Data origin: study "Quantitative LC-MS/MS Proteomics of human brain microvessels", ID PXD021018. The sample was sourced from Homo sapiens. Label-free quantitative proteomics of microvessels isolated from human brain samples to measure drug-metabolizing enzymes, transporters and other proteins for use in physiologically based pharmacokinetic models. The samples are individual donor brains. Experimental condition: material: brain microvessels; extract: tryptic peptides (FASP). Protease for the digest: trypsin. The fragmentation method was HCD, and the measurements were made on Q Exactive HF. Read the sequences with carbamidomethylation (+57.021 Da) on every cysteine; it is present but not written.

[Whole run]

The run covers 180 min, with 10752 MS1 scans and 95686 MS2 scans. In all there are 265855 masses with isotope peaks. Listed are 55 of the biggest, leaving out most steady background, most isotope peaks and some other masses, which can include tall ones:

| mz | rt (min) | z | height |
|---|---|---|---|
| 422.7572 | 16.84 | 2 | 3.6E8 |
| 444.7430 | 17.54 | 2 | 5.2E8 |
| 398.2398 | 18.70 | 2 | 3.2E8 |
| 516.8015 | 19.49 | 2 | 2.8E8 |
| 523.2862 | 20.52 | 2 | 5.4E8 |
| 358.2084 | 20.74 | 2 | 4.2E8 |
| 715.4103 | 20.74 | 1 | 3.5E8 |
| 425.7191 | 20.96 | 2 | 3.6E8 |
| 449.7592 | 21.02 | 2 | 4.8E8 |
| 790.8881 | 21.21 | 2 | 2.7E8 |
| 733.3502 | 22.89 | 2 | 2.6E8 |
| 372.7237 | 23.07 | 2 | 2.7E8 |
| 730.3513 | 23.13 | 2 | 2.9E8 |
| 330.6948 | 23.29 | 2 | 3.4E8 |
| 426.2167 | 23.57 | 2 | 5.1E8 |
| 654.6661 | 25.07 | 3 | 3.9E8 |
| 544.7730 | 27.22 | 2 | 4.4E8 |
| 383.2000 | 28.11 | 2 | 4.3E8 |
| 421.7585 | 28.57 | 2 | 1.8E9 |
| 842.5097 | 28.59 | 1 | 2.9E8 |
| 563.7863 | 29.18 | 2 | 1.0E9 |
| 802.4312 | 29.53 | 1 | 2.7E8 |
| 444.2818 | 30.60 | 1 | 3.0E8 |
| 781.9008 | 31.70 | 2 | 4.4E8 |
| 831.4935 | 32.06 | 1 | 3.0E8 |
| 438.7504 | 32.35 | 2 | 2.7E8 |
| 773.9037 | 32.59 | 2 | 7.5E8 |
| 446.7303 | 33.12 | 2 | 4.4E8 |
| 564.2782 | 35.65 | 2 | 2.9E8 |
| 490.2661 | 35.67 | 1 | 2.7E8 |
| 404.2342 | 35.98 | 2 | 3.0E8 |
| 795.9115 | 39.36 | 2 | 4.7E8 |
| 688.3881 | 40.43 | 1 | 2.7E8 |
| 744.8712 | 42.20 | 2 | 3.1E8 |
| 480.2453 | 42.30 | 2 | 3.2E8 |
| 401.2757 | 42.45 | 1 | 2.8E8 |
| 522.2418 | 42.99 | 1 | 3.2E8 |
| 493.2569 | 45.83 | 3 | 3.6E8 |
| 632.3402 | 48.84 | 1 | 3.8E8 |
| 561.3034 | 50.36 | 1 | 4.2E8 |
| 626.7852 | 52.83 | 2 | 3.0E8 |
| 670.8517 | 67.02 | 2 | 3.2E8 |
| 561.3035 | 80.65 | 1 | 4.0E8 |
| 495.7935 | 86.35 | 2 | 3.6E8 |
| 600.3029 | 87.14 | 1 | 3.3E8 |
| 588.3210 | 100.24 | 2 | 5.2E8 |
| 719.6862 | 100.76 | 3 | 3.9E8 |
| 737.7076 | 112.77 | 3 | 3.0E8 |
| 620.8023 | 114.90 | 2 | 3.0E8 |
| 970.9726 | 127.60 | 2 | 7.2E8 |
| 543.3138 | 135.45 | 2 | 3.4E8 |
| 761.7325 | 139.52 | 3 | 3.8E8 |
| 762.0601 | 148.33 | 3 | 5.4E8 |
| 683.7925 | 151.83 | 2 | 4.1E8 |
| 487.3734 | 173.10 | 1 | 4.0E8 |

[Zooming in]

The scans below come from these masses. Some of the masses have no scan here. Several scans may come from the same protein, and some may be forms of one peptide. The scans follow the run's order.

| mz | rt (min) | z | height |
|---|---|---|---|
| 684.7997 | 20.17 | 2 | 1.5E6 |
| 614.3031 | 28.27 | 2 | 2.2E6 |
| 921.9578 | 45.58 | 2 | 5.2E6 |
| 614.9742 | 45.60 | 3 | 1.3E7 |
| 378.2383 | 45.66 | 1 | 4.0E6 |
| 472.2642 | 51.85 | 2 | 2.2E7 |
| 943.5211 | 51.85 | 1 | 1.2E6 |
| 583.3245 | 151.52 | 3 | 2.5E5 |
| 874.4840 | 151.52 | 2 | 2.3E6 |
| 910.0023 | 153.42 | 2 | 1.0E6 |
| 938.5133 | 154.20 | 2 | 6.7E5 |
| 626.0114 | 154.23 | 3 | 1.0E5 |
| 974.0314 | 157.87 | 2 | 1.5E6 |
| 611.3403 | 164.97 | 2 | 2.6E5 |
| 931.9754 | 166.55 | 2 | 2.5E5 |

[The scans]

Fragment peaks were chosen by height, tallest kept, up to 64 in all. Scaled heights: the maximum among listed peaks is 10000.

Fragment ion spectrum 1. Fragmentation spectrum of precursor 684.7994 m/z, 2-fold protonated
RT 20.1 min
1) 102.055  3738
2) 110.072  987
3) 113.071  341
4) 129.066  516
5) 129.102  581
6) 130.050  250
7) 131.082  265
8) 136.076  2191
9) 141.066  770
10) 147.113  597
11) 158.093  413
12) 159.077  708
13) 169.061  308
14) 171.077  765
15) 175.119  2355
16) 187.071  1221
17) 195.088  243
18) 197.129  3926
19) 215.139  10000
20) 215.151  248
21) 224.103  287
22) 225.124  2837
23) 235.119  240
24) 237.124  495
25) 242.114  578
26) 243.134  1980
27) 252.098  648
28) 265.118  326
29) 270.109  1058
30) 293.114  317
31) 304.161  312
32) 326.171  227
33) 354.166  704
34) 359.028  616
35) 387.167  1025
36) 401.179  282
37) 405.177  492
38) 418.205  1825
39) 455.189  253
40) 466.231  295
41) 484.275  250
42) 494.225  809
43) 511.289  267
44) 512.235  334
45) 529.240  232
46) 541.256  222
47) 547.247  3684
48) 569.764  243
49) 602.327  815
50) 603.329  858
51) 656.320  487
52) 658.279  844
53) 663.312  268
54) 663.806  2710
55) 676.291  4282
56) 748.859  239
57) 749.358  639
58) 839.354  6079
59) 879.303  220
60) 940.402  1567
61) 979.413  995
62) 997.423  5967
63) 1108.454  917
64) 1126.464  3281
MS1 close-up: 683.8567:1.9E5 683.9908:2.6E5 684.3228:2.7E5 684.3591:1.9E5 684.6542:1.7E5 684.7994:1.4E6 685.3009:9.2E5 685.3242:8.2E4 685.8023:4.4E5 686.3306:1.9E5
Top candidate: ELEGTYEENER
Assignment confidence: 99%
Alternatives: n/a
Protein: Laminin subunit beta-2 (LAMB2, P55268)
Ions assigned: 102.055 (a1) | 131.082 (int GT-CO) | 136.076 (imm(Y)) | 141.066 (int GT-H2O) | 158.093 (y1-NH3) | 159.077 (int GT) | 169.061 (int EG-H2O) | 175.119 (y1) | 187.071 (int EG) | 215.139 (a2) | 225.124 (b2-H2O) | 237.124 (int TY-CO) | 243.134 (b2) | 265.118 (int TY) | 293.114 (int YE) | 304.161 (y2) | 354.166 (b3-H2O) | 401.179 (y3-NH3) | 418.205 (y3) | 512.235 (b5-H2O) | 529.240 (y4-H2O) | 547.247 (y4) | 658.279 (y5-H2O) | 676.291 (y5) | 839.354 (y6) | 940.402 (y7) | 979.413 (y8-H2O) | 997.423 (y8) | 1108.454 (y9-H2O) | 1126.464 (y9)

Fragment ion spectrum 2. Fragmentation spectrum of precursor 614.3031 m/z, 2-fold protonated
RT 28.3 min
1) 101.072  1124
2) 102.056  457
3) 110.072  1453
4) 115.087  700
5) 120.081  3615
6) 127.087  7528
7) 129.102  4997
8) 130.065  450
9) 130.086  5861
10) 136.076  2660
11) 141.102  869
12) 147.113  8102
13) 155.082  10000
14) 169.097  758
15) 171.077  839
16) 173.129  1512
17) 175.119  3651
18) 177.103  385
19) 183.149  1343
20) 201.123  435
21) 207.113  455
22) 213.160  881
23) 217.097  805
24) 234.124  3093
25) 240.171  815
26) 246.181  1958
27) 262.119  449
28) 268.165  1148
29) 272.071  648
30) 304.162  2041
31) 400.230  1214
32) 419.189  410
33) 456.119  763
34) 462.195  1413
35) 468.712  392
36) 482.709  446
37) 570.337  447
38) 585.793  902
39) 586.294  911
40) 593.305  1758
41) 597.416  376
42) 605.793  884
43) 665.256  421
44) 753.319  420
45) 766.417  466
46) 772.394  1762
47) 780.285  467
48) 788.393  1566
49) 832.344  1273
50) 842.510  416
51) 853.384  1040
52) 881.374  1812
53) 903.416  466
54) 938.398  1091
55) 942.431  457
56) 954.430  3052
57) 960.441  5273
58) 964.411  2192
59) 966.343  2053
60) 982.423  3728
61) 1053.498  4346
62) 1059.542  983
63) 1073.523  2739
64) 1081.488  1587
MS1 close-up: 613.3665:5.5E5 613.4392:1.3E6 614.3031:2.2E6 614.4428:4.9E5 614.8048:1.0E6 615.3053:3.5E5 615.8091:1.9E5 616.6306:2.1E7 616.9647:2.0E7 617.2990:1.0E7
Top candidate: GPLGDQYQTVK and a sodium ion in place of a proton (+21.982 Da), position not fixed by the fragments
Assignment confidence: 90%
Alternatives: n/a
Protein: Laminin subunit beta-2 (LAMB2, P55268)
Ions assigned: 101.072 (imm(Q)) | 127.087 (a2) | 129.102 (y1-H2O) | 130.086 (y1-NH3) | 136.076 (imm(Y)) | 147.113 (y1) | 155.082 (b2) | 173.129 (int TV-CO) | 201.123 (int TV) | 240.171 (a3) | 246.181 (y2) | 268.165 (b3) | 462.195 (b5) | 585.793 (y10++) | 586.294 (y10++ isotope) | 605.793 (precursor-NH3++) | 753.319 (b7) | 766.417 (y6) | 853.384 (a8) | 881.374 (b8) | 903.416 (y7) | 942.431 (y8-H2O) | 954.430 (a9) | 960.441 (y8) | 964.411 (b9-H2O) | 982.423 (b9) | 1053.498 (a10) | 1073.523 (y9) | 1081.488 (b10)

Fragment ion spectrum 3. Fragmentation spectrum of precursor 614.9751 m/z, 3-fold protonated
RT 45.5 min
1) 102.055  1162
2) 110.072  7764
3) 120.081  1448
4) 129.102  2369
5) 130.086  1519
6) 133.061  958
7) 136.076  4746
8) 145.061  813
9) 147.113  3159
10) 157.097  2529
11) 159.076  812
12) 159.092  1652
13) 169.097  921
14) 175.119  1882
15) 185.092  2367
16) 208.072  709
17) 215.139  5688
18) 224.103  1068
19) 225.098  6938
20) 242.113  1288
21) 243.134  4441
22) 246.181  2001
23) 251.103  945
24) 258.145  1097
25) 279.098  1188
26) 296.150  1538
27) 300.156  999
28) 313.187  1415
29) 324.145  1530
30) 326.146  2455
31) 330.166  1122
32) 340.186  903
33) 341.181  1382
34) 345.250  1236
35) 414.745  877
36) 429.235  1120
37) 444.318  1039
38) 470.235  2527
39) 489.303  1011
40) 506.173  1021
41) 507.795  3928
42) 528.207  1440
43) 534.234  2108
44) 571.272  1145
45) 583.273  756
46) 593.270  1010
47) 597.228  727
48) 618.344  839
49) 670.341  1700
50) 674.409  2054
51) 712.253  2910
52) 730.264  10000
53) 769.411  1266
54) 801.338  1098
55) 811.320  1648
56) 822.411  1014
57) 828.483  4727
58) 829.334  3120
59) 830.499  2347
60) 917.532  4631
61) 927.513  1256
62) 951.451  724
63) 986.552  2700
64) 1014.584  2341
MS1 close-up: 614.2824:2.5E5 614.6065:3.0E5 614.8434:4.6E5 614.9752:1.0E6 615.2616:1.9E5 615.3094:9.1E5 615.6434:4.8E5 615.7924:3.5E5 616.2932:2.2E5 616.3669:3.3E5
Top candidate: SHTSDSDVPSGVTEVVVK
Assignment confidence: 99%
Alternatives: n/a
Protein: Clusterin (CLU, P10909)
Ions assigned: 102.055 (imm(E)) | 110.072 (imm(H)) | 129.102 (y1-H2O) | 130.086 (y1-NH3) | 145.061 (int SG) | 147.113 (y1) | 157.097 (int GV) | 185.092 (int PS) | 224.103 (int PSG-H2O) | 225.098 (b2) | 242.113 (int PSG) | 246.181 (y2) | 258.145 (int GVT) | 326.146 (b3) | 330.166 (int VTE) | 341.181 (int VPSG) | 345.250 (y3) | 429.235 (int VTEV) | 444.318 (y4) | 507.795 (y10++) | 528.207 (b5) | 571.272 (int PSGVTE) | 597.228 (b6-H2O) | 674.409 (y6) | 712.253 (b7-H2O) | 730.264 (b7) | 801.338 (a8) | 811.320 (b8-H2O) | 829.334 (b8) | 830.499 (y8) | 917.532 (y9) | 1014.584 (y10)

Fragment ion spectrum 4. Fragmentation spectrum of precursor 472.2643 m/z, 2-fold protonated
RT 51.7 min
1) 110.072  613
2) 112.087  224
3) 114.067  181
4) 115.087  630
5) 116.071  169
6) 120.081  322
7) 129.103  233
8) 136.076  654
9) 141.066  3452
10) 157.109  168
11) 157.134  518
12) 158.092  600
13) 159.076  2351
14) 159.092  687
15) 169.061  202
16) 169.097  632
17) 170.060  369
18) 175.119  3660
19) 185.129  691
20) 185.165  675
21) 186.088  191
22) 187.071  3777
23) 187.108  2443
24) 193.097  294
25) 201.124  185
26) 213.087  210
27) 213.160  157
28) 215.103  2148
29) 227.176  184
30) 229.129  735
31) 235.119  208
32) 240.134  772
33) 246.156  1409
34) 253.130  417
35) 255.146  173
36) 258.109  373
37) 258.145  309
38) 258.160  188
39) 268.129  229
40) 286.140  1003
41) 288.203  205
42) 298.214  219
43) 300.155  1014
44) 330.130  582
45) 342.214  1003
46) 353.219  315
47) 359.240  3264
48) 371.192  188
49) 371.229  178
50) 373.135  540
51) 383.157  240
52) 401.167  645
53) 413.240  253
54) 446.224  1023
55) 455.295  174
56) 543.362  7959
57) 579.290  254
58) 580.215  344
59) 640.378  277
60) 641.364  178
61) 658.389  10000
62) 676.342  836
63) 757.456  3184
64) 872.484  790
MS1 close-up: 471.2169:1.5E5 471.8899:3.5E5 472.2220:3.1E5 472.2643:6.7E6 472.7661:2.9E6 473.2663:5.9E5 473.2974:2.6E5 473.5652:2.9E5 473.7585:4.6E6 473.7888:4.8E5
Top candidate: ADVDAILAR
Assignment confidence: 99%
Alternatives: n/a
Protein: Laminin subunit beta-2 (LAMB2, P55268)
Ions assigned: 112.087 (imm(R-NH3)) | 157.109 (y1-H2O) | 157.134 (int AI-CO) | 158.092 (y1-NH3) | 159.076 (a2) | 169.061 (b2-H2O) | 175.119 (y1) | 185.129 (int AI) | 187.071 (b2) | 187.108 (int DV-CO) | 215.103 (int DV) | 227.176 (int IL) | 229.129 (y2-NH3) | 246.156 (y2) | 258.145 (a3) | 268.129 (b3-H2O) | 286.140 (b3) | 298.214 (int AIL) | 300.155 (int DAI) | 330.130 (int DVD) | 342.214 (y3-NH3) | 359.240 (y3) | 383.157 (b4-H2O) | 401.167 (b4) | 413.240 (int DAIL) | 455.295 (y4-NH3) | 543.362 (y5) | 640.378 (y6-H2O) | 641.364 (y6-NH3) | 658.389 (y6) | 757.456 (y7) | 872.484 (y8)

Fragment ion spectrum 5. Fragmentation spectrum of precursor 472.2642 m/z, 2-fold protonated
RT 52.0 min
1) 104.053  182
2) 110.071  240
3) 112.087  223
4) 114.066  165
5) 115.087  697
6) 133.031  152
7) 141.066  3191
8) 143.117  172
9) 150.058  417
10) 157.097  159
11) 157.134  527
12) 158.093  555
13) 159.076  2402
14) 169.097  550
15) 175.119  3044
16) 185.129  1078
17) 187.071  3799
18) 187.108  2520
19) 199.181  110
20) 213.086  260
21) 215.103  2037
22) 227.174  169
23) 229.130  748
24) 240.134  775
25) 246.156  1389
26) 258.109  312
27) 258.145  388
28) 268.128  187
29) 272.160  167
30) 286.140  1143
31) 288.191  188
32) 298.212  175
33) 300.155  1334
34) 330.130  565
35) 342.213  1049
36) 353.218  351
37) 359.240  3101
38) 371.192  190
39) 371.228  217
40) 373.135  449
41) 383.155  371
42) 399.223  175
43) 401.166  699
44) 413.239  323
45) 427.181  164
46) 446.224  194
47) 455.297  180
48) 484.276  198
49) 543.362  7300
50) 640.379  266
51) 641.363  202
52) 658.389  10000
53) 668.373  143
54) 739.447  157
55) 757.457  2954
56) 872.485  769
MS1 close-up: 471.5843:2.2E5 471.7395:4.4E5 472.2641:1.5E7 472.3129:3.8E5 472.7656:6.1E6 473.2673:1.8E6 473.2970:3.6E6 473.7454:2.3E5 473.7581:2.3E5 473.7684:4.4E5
The same precursor as scan 4 and at about the same time. Shared peaks include scan 4's b4, y1, y2, y3, y5, y6, y7 and y8.
Top candidate: ADVDAILAR
Assignment confidence: 99%
Alternatives: n/a
Protein: Laminin subunit beta-2 (LAMB2, P55268)
Ions assigned: 112.087 (imm(R-NH3)) | 157.134 (int AI-CO) | 158.093 (y1-NH3) | 159.076 (a2) | 175.119 (y1) | 185.129 (int AI) | 187.071 (b2) | 187.108 (int DV-CO) | 199.181 (int IL-CO) | 215.103 (int DV) | 227.174 (int IL) | 229.130 (y2-NH3) | 246.156 (y2) | 258.145 (a3) | 268.128 (b3-H2O) | 286.140 (b3) | 298.212 (int AIL) | 300.155 (int DAI) | 330.130 (int DVD) | 342.213 (y3-NH3) | 359.240 (y3) | 383.155 (b4-H2O) | 399.223 (int VDAI) | 401.166 (b4) | 413.239 (int DAIL) | 455.297 (y4-NH3) | 543.362 (y5) | 640.379 (y6-H2O) | 641.363 (y6-NH3) | 658.389 (y6) | 739.447 (y7-H2O) | 757.457 (y7) | 872.485 (y8)

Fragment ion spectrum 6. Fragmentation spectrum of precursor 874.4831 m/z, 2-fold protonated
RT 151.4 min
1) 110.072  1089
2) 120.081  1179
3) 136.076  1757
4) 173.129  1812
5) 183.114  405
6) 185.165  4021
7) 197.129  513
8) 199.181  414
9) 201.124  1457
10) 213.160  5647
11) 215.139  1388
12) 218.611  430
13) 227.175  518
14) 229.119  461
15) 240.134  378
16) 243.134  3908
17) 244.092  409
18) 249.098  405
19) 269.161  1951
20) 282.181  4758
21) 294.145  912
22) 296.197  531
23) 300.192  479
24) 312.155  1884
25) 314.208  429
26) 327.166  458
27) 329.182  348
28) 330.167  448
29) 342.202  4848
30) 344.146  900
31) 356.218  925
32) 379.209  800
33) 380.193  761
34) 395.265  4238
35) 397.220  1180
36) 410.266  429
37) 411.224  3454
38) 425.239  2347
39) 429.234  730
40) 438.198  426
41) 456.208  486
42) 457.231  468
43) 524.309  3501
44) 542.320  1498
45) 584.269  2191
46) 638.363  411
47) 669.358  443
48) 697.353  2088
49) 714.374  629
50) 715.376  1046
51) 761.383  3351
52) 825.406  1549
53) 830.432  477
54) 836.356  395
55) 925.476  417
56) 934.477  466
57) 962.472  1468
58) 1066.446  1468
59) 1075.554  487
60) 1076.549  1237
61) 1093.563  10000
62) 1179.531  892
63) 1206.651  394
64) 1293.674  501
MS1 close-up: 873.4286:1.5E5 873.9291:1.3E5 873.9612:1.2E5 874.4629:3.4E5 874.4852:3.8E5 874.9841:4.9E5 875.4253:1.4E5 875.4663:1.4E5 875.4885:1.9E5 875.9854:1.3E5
Top candidate: VLELSIPASAEQIQHL
Assignment confidence: 99%
Alternatives: n/a
Protein: Laminin subunit beta-2 (LAMB2, P55268)
Ions assigned: 110.072 (imm(H)) | 173.129 (int LS-CO) | 183.114 (int LS-H2O) | 185.165 (a2) | 201.124 (int LS) | 213.160 (b2) | 215.139 (int LE-CO) | 243.134 (int LE) | 269.161 (y2) | 282.181 (int IPA) | 312.155 (int ELS-H2O) | 314.208 (a3) | 327.166 (int PASA) | 330.167 (int ELS) | 342.202 (b3) | 356.218 (int LEL) | 379.209 (y3-H2O) | 380.193 (y3-NH3) | 397.220 (y3) | 456.208 (int PASAE) | 524.309 (b5-H2O) | 542.320 (b5) | 584.269 (int PASAEQ) | 638.363 (y5) | 925.476 (y8) | 1075.554 (y10-H2O) | 1076.549 (y10-NH3) | 1093.563 (y10) | 1206.651 (y11) | 1293.674 (y12)

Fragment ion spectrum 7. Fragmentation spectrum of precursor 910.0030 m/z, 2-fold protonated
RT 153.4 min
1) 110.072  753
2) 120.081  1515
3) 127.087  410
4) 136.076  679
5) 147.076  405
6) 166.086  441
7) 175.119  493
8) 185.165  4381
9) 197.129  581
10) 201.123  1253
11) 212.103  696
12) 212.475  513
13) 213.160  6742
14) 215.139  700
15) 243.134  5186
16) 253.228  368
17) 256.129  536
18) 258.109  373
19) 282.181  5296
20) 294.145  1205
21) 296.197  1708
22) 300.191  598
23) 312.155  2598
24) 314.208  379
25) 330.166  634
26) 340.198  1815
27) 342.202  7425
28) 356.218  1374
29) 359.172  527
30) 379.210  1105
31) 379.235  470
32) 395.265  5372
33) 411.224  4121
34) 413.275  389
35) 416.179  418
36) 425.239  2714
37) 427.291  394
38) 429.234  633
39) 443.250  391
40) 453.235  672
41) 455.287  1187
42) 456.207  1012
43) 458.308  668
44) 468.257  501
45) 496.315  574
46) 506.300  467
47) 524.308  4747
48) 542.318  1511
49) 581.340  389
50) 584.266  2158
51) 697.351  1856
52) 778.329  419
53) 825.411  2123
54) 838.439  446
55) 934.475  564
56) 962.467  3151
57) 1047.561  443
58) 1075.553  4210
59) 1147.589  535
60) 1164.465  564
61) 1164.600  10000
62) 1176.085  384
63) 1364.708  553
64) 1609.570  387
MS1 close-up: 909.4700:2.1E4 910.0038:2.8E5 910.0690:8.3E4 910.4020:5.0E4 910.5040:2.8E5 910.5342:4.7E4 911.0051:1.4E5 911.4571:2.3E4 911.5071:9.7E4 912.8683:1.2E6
Relative to scan 6, this peptide measures about 71.04 Da heavier. The peaks in common include scan 6's b2, b3 and b5. Moved by the same mass: scan 6's y2 to 340.198 (y3 here), y3 to 468.257 (y4 here), y10 to 1164.600 (y11 here), y12 to 1364.708 (y13 here).
Top candidate: VLELSIPASAEQIQHLA
Assignment confidence: 99%
Alternatives: n/a
Protein: Laminin subunit beta-2 (LAMB2, P55268)
Ions assigned: 110.072 (imm(H)) | 185.165 (a2) | 213.160 (b2) | 256.129 (int PAS) | 282.181 (int IPA) | 312.155 (int ELS-H2O) | 314.208 (a3) | 330.166 (int ELS) | 340.198 (y3) | 342.202 (b3) | 356.218 (int LEL) | 379.210 (int IQH) | 416.179 (int SAEQ) | 427.291 (a4) | 443.250 (int LELS) | 455.287 (b4) | 456.207 (int PASAE) | 468.257 (y4) | 524.308 (b5-H2O) | 542.318 (b5) | 581.340 (y5) | 584.266 (int PASAEQ) | 838.439 (y7) | 1164.600 (y11) | 1364.708 (y13)

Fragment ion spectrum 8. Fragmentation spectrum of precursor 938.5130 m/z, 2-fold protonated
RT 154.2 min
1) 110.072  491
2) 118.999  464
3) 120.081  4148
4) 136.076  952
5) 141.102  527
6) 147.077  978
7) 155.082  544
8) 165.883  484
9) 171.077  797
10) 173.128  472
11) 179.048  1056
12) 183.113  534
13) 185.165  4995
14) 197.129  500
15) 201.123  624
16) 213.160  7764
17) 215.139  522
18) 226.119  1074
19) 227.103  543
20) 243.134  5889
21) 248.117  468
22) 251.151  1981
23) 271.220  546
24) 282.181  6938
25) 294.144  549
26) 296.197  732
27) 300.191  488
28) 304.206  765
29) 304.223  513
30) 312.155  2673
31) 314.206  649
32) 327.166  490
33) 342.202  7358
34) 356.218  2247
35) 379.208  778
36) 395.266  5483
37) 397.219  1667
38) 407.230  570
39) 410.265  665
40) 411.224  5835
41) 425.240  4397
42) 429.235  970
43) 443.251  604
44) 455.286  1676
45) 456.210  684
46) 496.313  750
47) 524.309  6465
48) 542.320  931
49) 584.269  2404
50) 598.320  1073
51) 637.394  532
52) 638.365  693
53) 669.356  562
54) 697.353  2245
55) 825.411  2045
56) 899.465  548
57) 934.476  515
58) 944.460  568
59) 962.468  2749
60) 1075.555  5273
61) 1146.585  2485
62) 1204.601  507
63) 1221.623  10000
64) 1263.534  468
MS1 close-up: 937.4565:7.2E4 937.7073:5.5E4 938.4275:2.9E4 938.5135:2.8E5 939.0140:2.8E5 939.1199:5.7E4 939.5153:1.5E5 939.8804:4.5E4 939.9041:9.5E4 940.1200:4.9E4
Relative to scan 7, the neutral mass is about 57.02 Da heavier. The peaks in common include scan 7's b2, b3, b4 and b5. Moved by the same mass: scan 7's y3 to 397.219 (y4 here), y5 to 638.365 (y6 here), y11 to 1221.623 (y12 here).
Top candidate: VLELSIPASAEQIQHLAG
Assignment confidence: 90%
Alternatives: n/a
Protein: Laminin subunit beta-2 (LAMB2, P55268)
Ions assigned: 110.072 (imm(H)) | 147.077 (y2) | 185.165 (a2) | 213.160 (b2) | 282.181 (int IPA) | 314.206 (a3) | 327.166 (int PASA) | 342.202 (b3) | 356.218 (int LEL) | 379.208 (y4-H2O) | 397.219 (y4) | 443.251 (int LELS) | 455.286 (b4) | 456.210 (int PASAE) | 524.309 (b5-H2O) | 542.320 (b5) | 584.269 (int PASAEQ) | 637.394 (b6-H2O) | 638.365 (y6) | 1204.601 (y12-NH3) | 1221.623 (y12)

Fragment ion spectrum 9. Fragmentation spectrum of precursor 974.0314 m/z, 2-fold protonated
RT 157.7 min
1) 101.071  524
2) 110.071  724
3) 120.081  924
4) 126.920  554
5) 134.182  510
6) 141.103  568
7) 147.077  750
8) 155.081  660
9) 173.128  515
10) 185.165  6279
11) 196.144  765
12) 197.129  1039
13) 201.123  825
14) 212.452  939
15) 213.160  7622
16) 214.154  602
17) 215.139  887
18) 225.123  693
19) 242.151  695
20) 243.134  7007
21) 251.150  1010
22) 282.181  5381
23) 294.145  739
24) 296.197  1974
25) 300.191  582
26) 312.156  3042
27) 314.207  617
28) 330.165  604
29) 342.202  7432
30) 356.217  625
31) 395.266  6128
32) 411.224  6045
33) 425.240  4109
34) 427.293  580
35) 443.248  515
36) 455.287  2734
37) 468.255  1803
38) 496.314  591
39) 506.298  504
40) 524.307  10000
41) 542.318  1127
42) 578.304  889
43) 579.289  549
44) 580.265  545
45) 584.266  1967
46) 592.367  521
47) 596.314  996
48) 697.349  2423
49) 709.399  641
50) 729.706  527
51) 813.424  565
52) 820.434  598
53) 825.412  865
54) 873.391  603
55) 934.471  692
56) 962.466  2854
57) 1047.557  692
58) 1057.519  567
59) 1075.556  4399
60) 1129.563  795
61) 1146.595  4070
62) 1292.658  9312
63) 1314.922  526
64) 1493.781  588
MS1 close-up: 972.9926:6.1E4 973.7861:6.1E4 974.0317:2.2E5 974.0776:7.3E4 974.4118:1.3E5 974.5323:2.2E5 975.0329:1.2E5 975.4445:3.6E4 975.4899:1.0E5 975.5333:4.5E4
Relative to scan 8, the neutral mass is about 71.04 Da heavier. The peaks in common include that scan's b2, b3, b4 and b5. Shifted by that mass: scan 8's y4 to 468.255 (y5 here), y6 to 709.399 (y7 here), y12 to 1292.658 (y13 here).
Top candidate: VLELSIPASAEQIQHLAGA
Assignment confidence: 99%
Alternatives: n/a
Protein: Laminin subunit beta-2 (LAMB2, P55268)
Ions assigned: 101.071 (imm(Q)) | 110.071 (imm(H)) | 147.077 (y2) | 173.128 (int LS-CO) | 185.165 (a2) | 201.123 (int LS) | 213.160 (b2) | 214.154 (int QI-CO) | 215.139 (int LE-CO) | 225.123 (int LE-H2O) | 242.151 (int QI) | 243.134 (int LE) | 251.150 (int HL) | 282.181 (int IPA) | 312.156 (int ELS-H2O) | 314.207 (a3) | 330.165 (int ELS) | 342.202 (b3) | 356.217 (int LEL) | 427.293 (a4) | 443.248 (int LELS) | 455.287 (b4) | 468.255 (y5) | 524.307 (b5-H2O) | 542.318 (b5) | 579.289 (y6-NH3) | 584.266 (int PASAEQ) | 596.314 (y6) | 709.399 (y7) | 820.434 (y8-NH3) | 1292.658 (y13)

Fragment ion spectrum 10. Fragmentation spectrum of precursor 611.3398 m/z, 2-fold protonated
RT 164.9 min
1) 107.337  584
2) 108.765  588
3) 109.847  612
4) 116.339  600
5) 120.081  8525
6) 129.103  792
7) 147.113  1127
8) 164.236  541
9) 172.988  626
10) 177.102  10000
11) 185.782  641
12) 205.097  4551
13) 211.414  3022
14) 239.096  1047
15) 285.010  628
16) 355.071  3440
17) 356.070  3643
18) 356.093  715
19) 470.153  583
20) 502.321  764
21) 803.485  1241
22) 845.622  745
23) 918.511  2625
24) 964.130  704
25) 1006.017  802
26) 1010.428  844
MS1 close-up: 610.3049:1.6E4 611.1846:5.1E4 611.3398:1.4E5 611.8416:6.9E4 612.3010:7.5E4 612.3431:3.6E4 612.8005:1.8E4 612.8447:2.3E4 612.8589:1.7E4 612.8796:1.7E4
Top candidate: GFVDSITELLK
Assignment confidence: 99%
Alternatives: n/a
Protein: Exocyst complex component 6B (EXOC6B, Q9Y2D4)
Ions assigned: 120.081 (imm(F)) | 129.103 (y1-H2O) | 147.113 (y1) | 177.102 (a2) | 205.097 (b2) | 502.321 (y4) | 803.485 (y7) | 918.511 (y8)

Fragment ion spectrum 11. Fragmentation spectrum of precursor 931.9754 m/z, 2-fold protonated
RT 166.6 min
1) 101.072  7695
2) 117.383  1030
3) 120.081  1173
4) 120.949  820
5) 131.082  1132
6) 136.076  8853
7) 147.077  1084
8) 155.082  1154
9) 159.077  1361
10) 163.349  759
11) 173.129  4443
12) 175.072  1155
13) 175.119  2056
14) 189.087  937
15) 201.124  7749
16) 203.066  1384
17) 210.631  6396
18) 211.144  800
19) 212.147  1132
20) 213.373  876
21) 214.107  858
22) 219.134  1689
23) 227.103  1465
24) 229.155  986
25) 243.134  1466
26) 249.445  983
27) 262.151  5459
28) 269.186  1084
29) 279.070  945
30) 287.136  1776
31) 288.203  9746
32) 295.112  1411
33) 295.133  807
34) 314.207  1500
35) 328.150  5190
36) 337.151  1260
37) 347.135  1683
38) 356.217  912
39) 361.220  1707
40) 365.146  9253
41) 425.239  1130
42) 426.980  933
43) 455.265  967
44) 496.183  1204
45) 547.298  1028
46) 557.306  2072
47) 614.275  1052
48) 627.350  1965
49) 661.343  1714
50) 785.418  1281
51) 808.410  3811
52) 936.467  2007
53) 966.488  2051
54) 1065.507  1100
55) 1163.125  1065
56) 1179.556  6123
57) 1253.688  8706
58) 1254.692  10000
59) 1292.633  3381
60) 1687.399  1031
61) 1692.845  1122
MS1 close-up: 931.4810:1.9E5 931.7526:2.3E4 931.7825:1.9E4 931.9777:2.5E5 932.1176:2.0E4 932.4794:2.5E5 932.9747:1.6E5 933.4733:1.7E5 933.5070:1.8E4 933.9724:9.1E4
Top candidate: SLLEQLNEQFNWVSR
Assignment confidence: 99%
Alternatives: n/a
Protein: Clusterin (CLU, P10909)
Ions assigned: 101.072 (imm(Q)) | 120.081 (imm(F)) | 173.129 (a2) | 175.119 (y1) | 201.124 (b2) | 262.151 (y2) | 314.207 (b3) | 356.217 (int LLE) | 361.220 (y3) | 425.239 (b4-H2O) | 547.298 (y4) | 661.343 (y5) | 808.410 (y6) | 936.467 (y7) | 1065.507 (y8) | 1179.556 (y9) | 1292.633 (y10)

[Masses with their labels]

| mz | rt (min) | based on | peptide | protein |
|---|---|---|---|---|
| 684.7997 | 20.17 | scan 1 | ELEGTYEENER | LAMB2 |
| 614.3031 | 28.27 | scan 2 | GPLGDQYQTVK with a sodium ion in place of a proton (+21.982 Da); the site is not settled | LAMB2 |
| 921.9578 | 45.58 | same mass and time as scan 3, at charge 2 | SHTSDSDVPSGVTEVVVK | CLU |
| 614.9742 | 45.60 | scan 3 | SHTSDSDVPSGVTEVVVK | CLU |
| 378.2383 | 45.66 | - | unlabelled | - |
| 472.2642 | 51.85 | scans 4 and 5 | ADVDAILAR | LAMB2 |
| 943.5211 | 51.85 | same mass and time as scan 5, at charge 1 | ADVDAILAR | LAMB2 |
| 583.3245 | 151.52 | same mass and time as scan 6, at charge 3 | VLELSIPASAEQIQHL | LAMB2 |
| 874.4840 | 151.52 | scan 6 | VLELSIPASAEQIQHL | LAMB2 |
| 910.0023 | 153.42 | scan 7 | VLELSIPASAEQIQHLA | LAMB2 |
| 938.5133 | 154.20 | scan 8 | VLELSIPASAEQIQHLAG | LAMB2 |
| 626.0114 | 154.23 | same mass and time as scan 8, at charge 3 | VLELSIPASAEQIQHLAG | LAMB2 |
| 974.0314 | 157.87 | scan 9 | VLELSIPASAEQIQHLAGA | LAMB2 |
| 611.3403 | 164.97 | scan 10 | GFVDSITELLK | EXOC6B |
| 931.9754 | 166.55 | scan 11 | SLLEQLNEQFNWVSR | CLU |

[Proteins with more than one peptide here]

- Scans 1, 2, 4, 5, 6, 7, 8 and 9: 7 peptides of Laminin subunit beta-2 (LAMB2, P55268). These scans cover residues 1540-1558, 1567-1575, 1704-1714 and 1754-1764 of its 1798 residues.
- Scans 3 and 11: 2 peptides of Clusterin (CLU, P10909). These scans cover residues 357-371 and 391-408 of its 449 residues.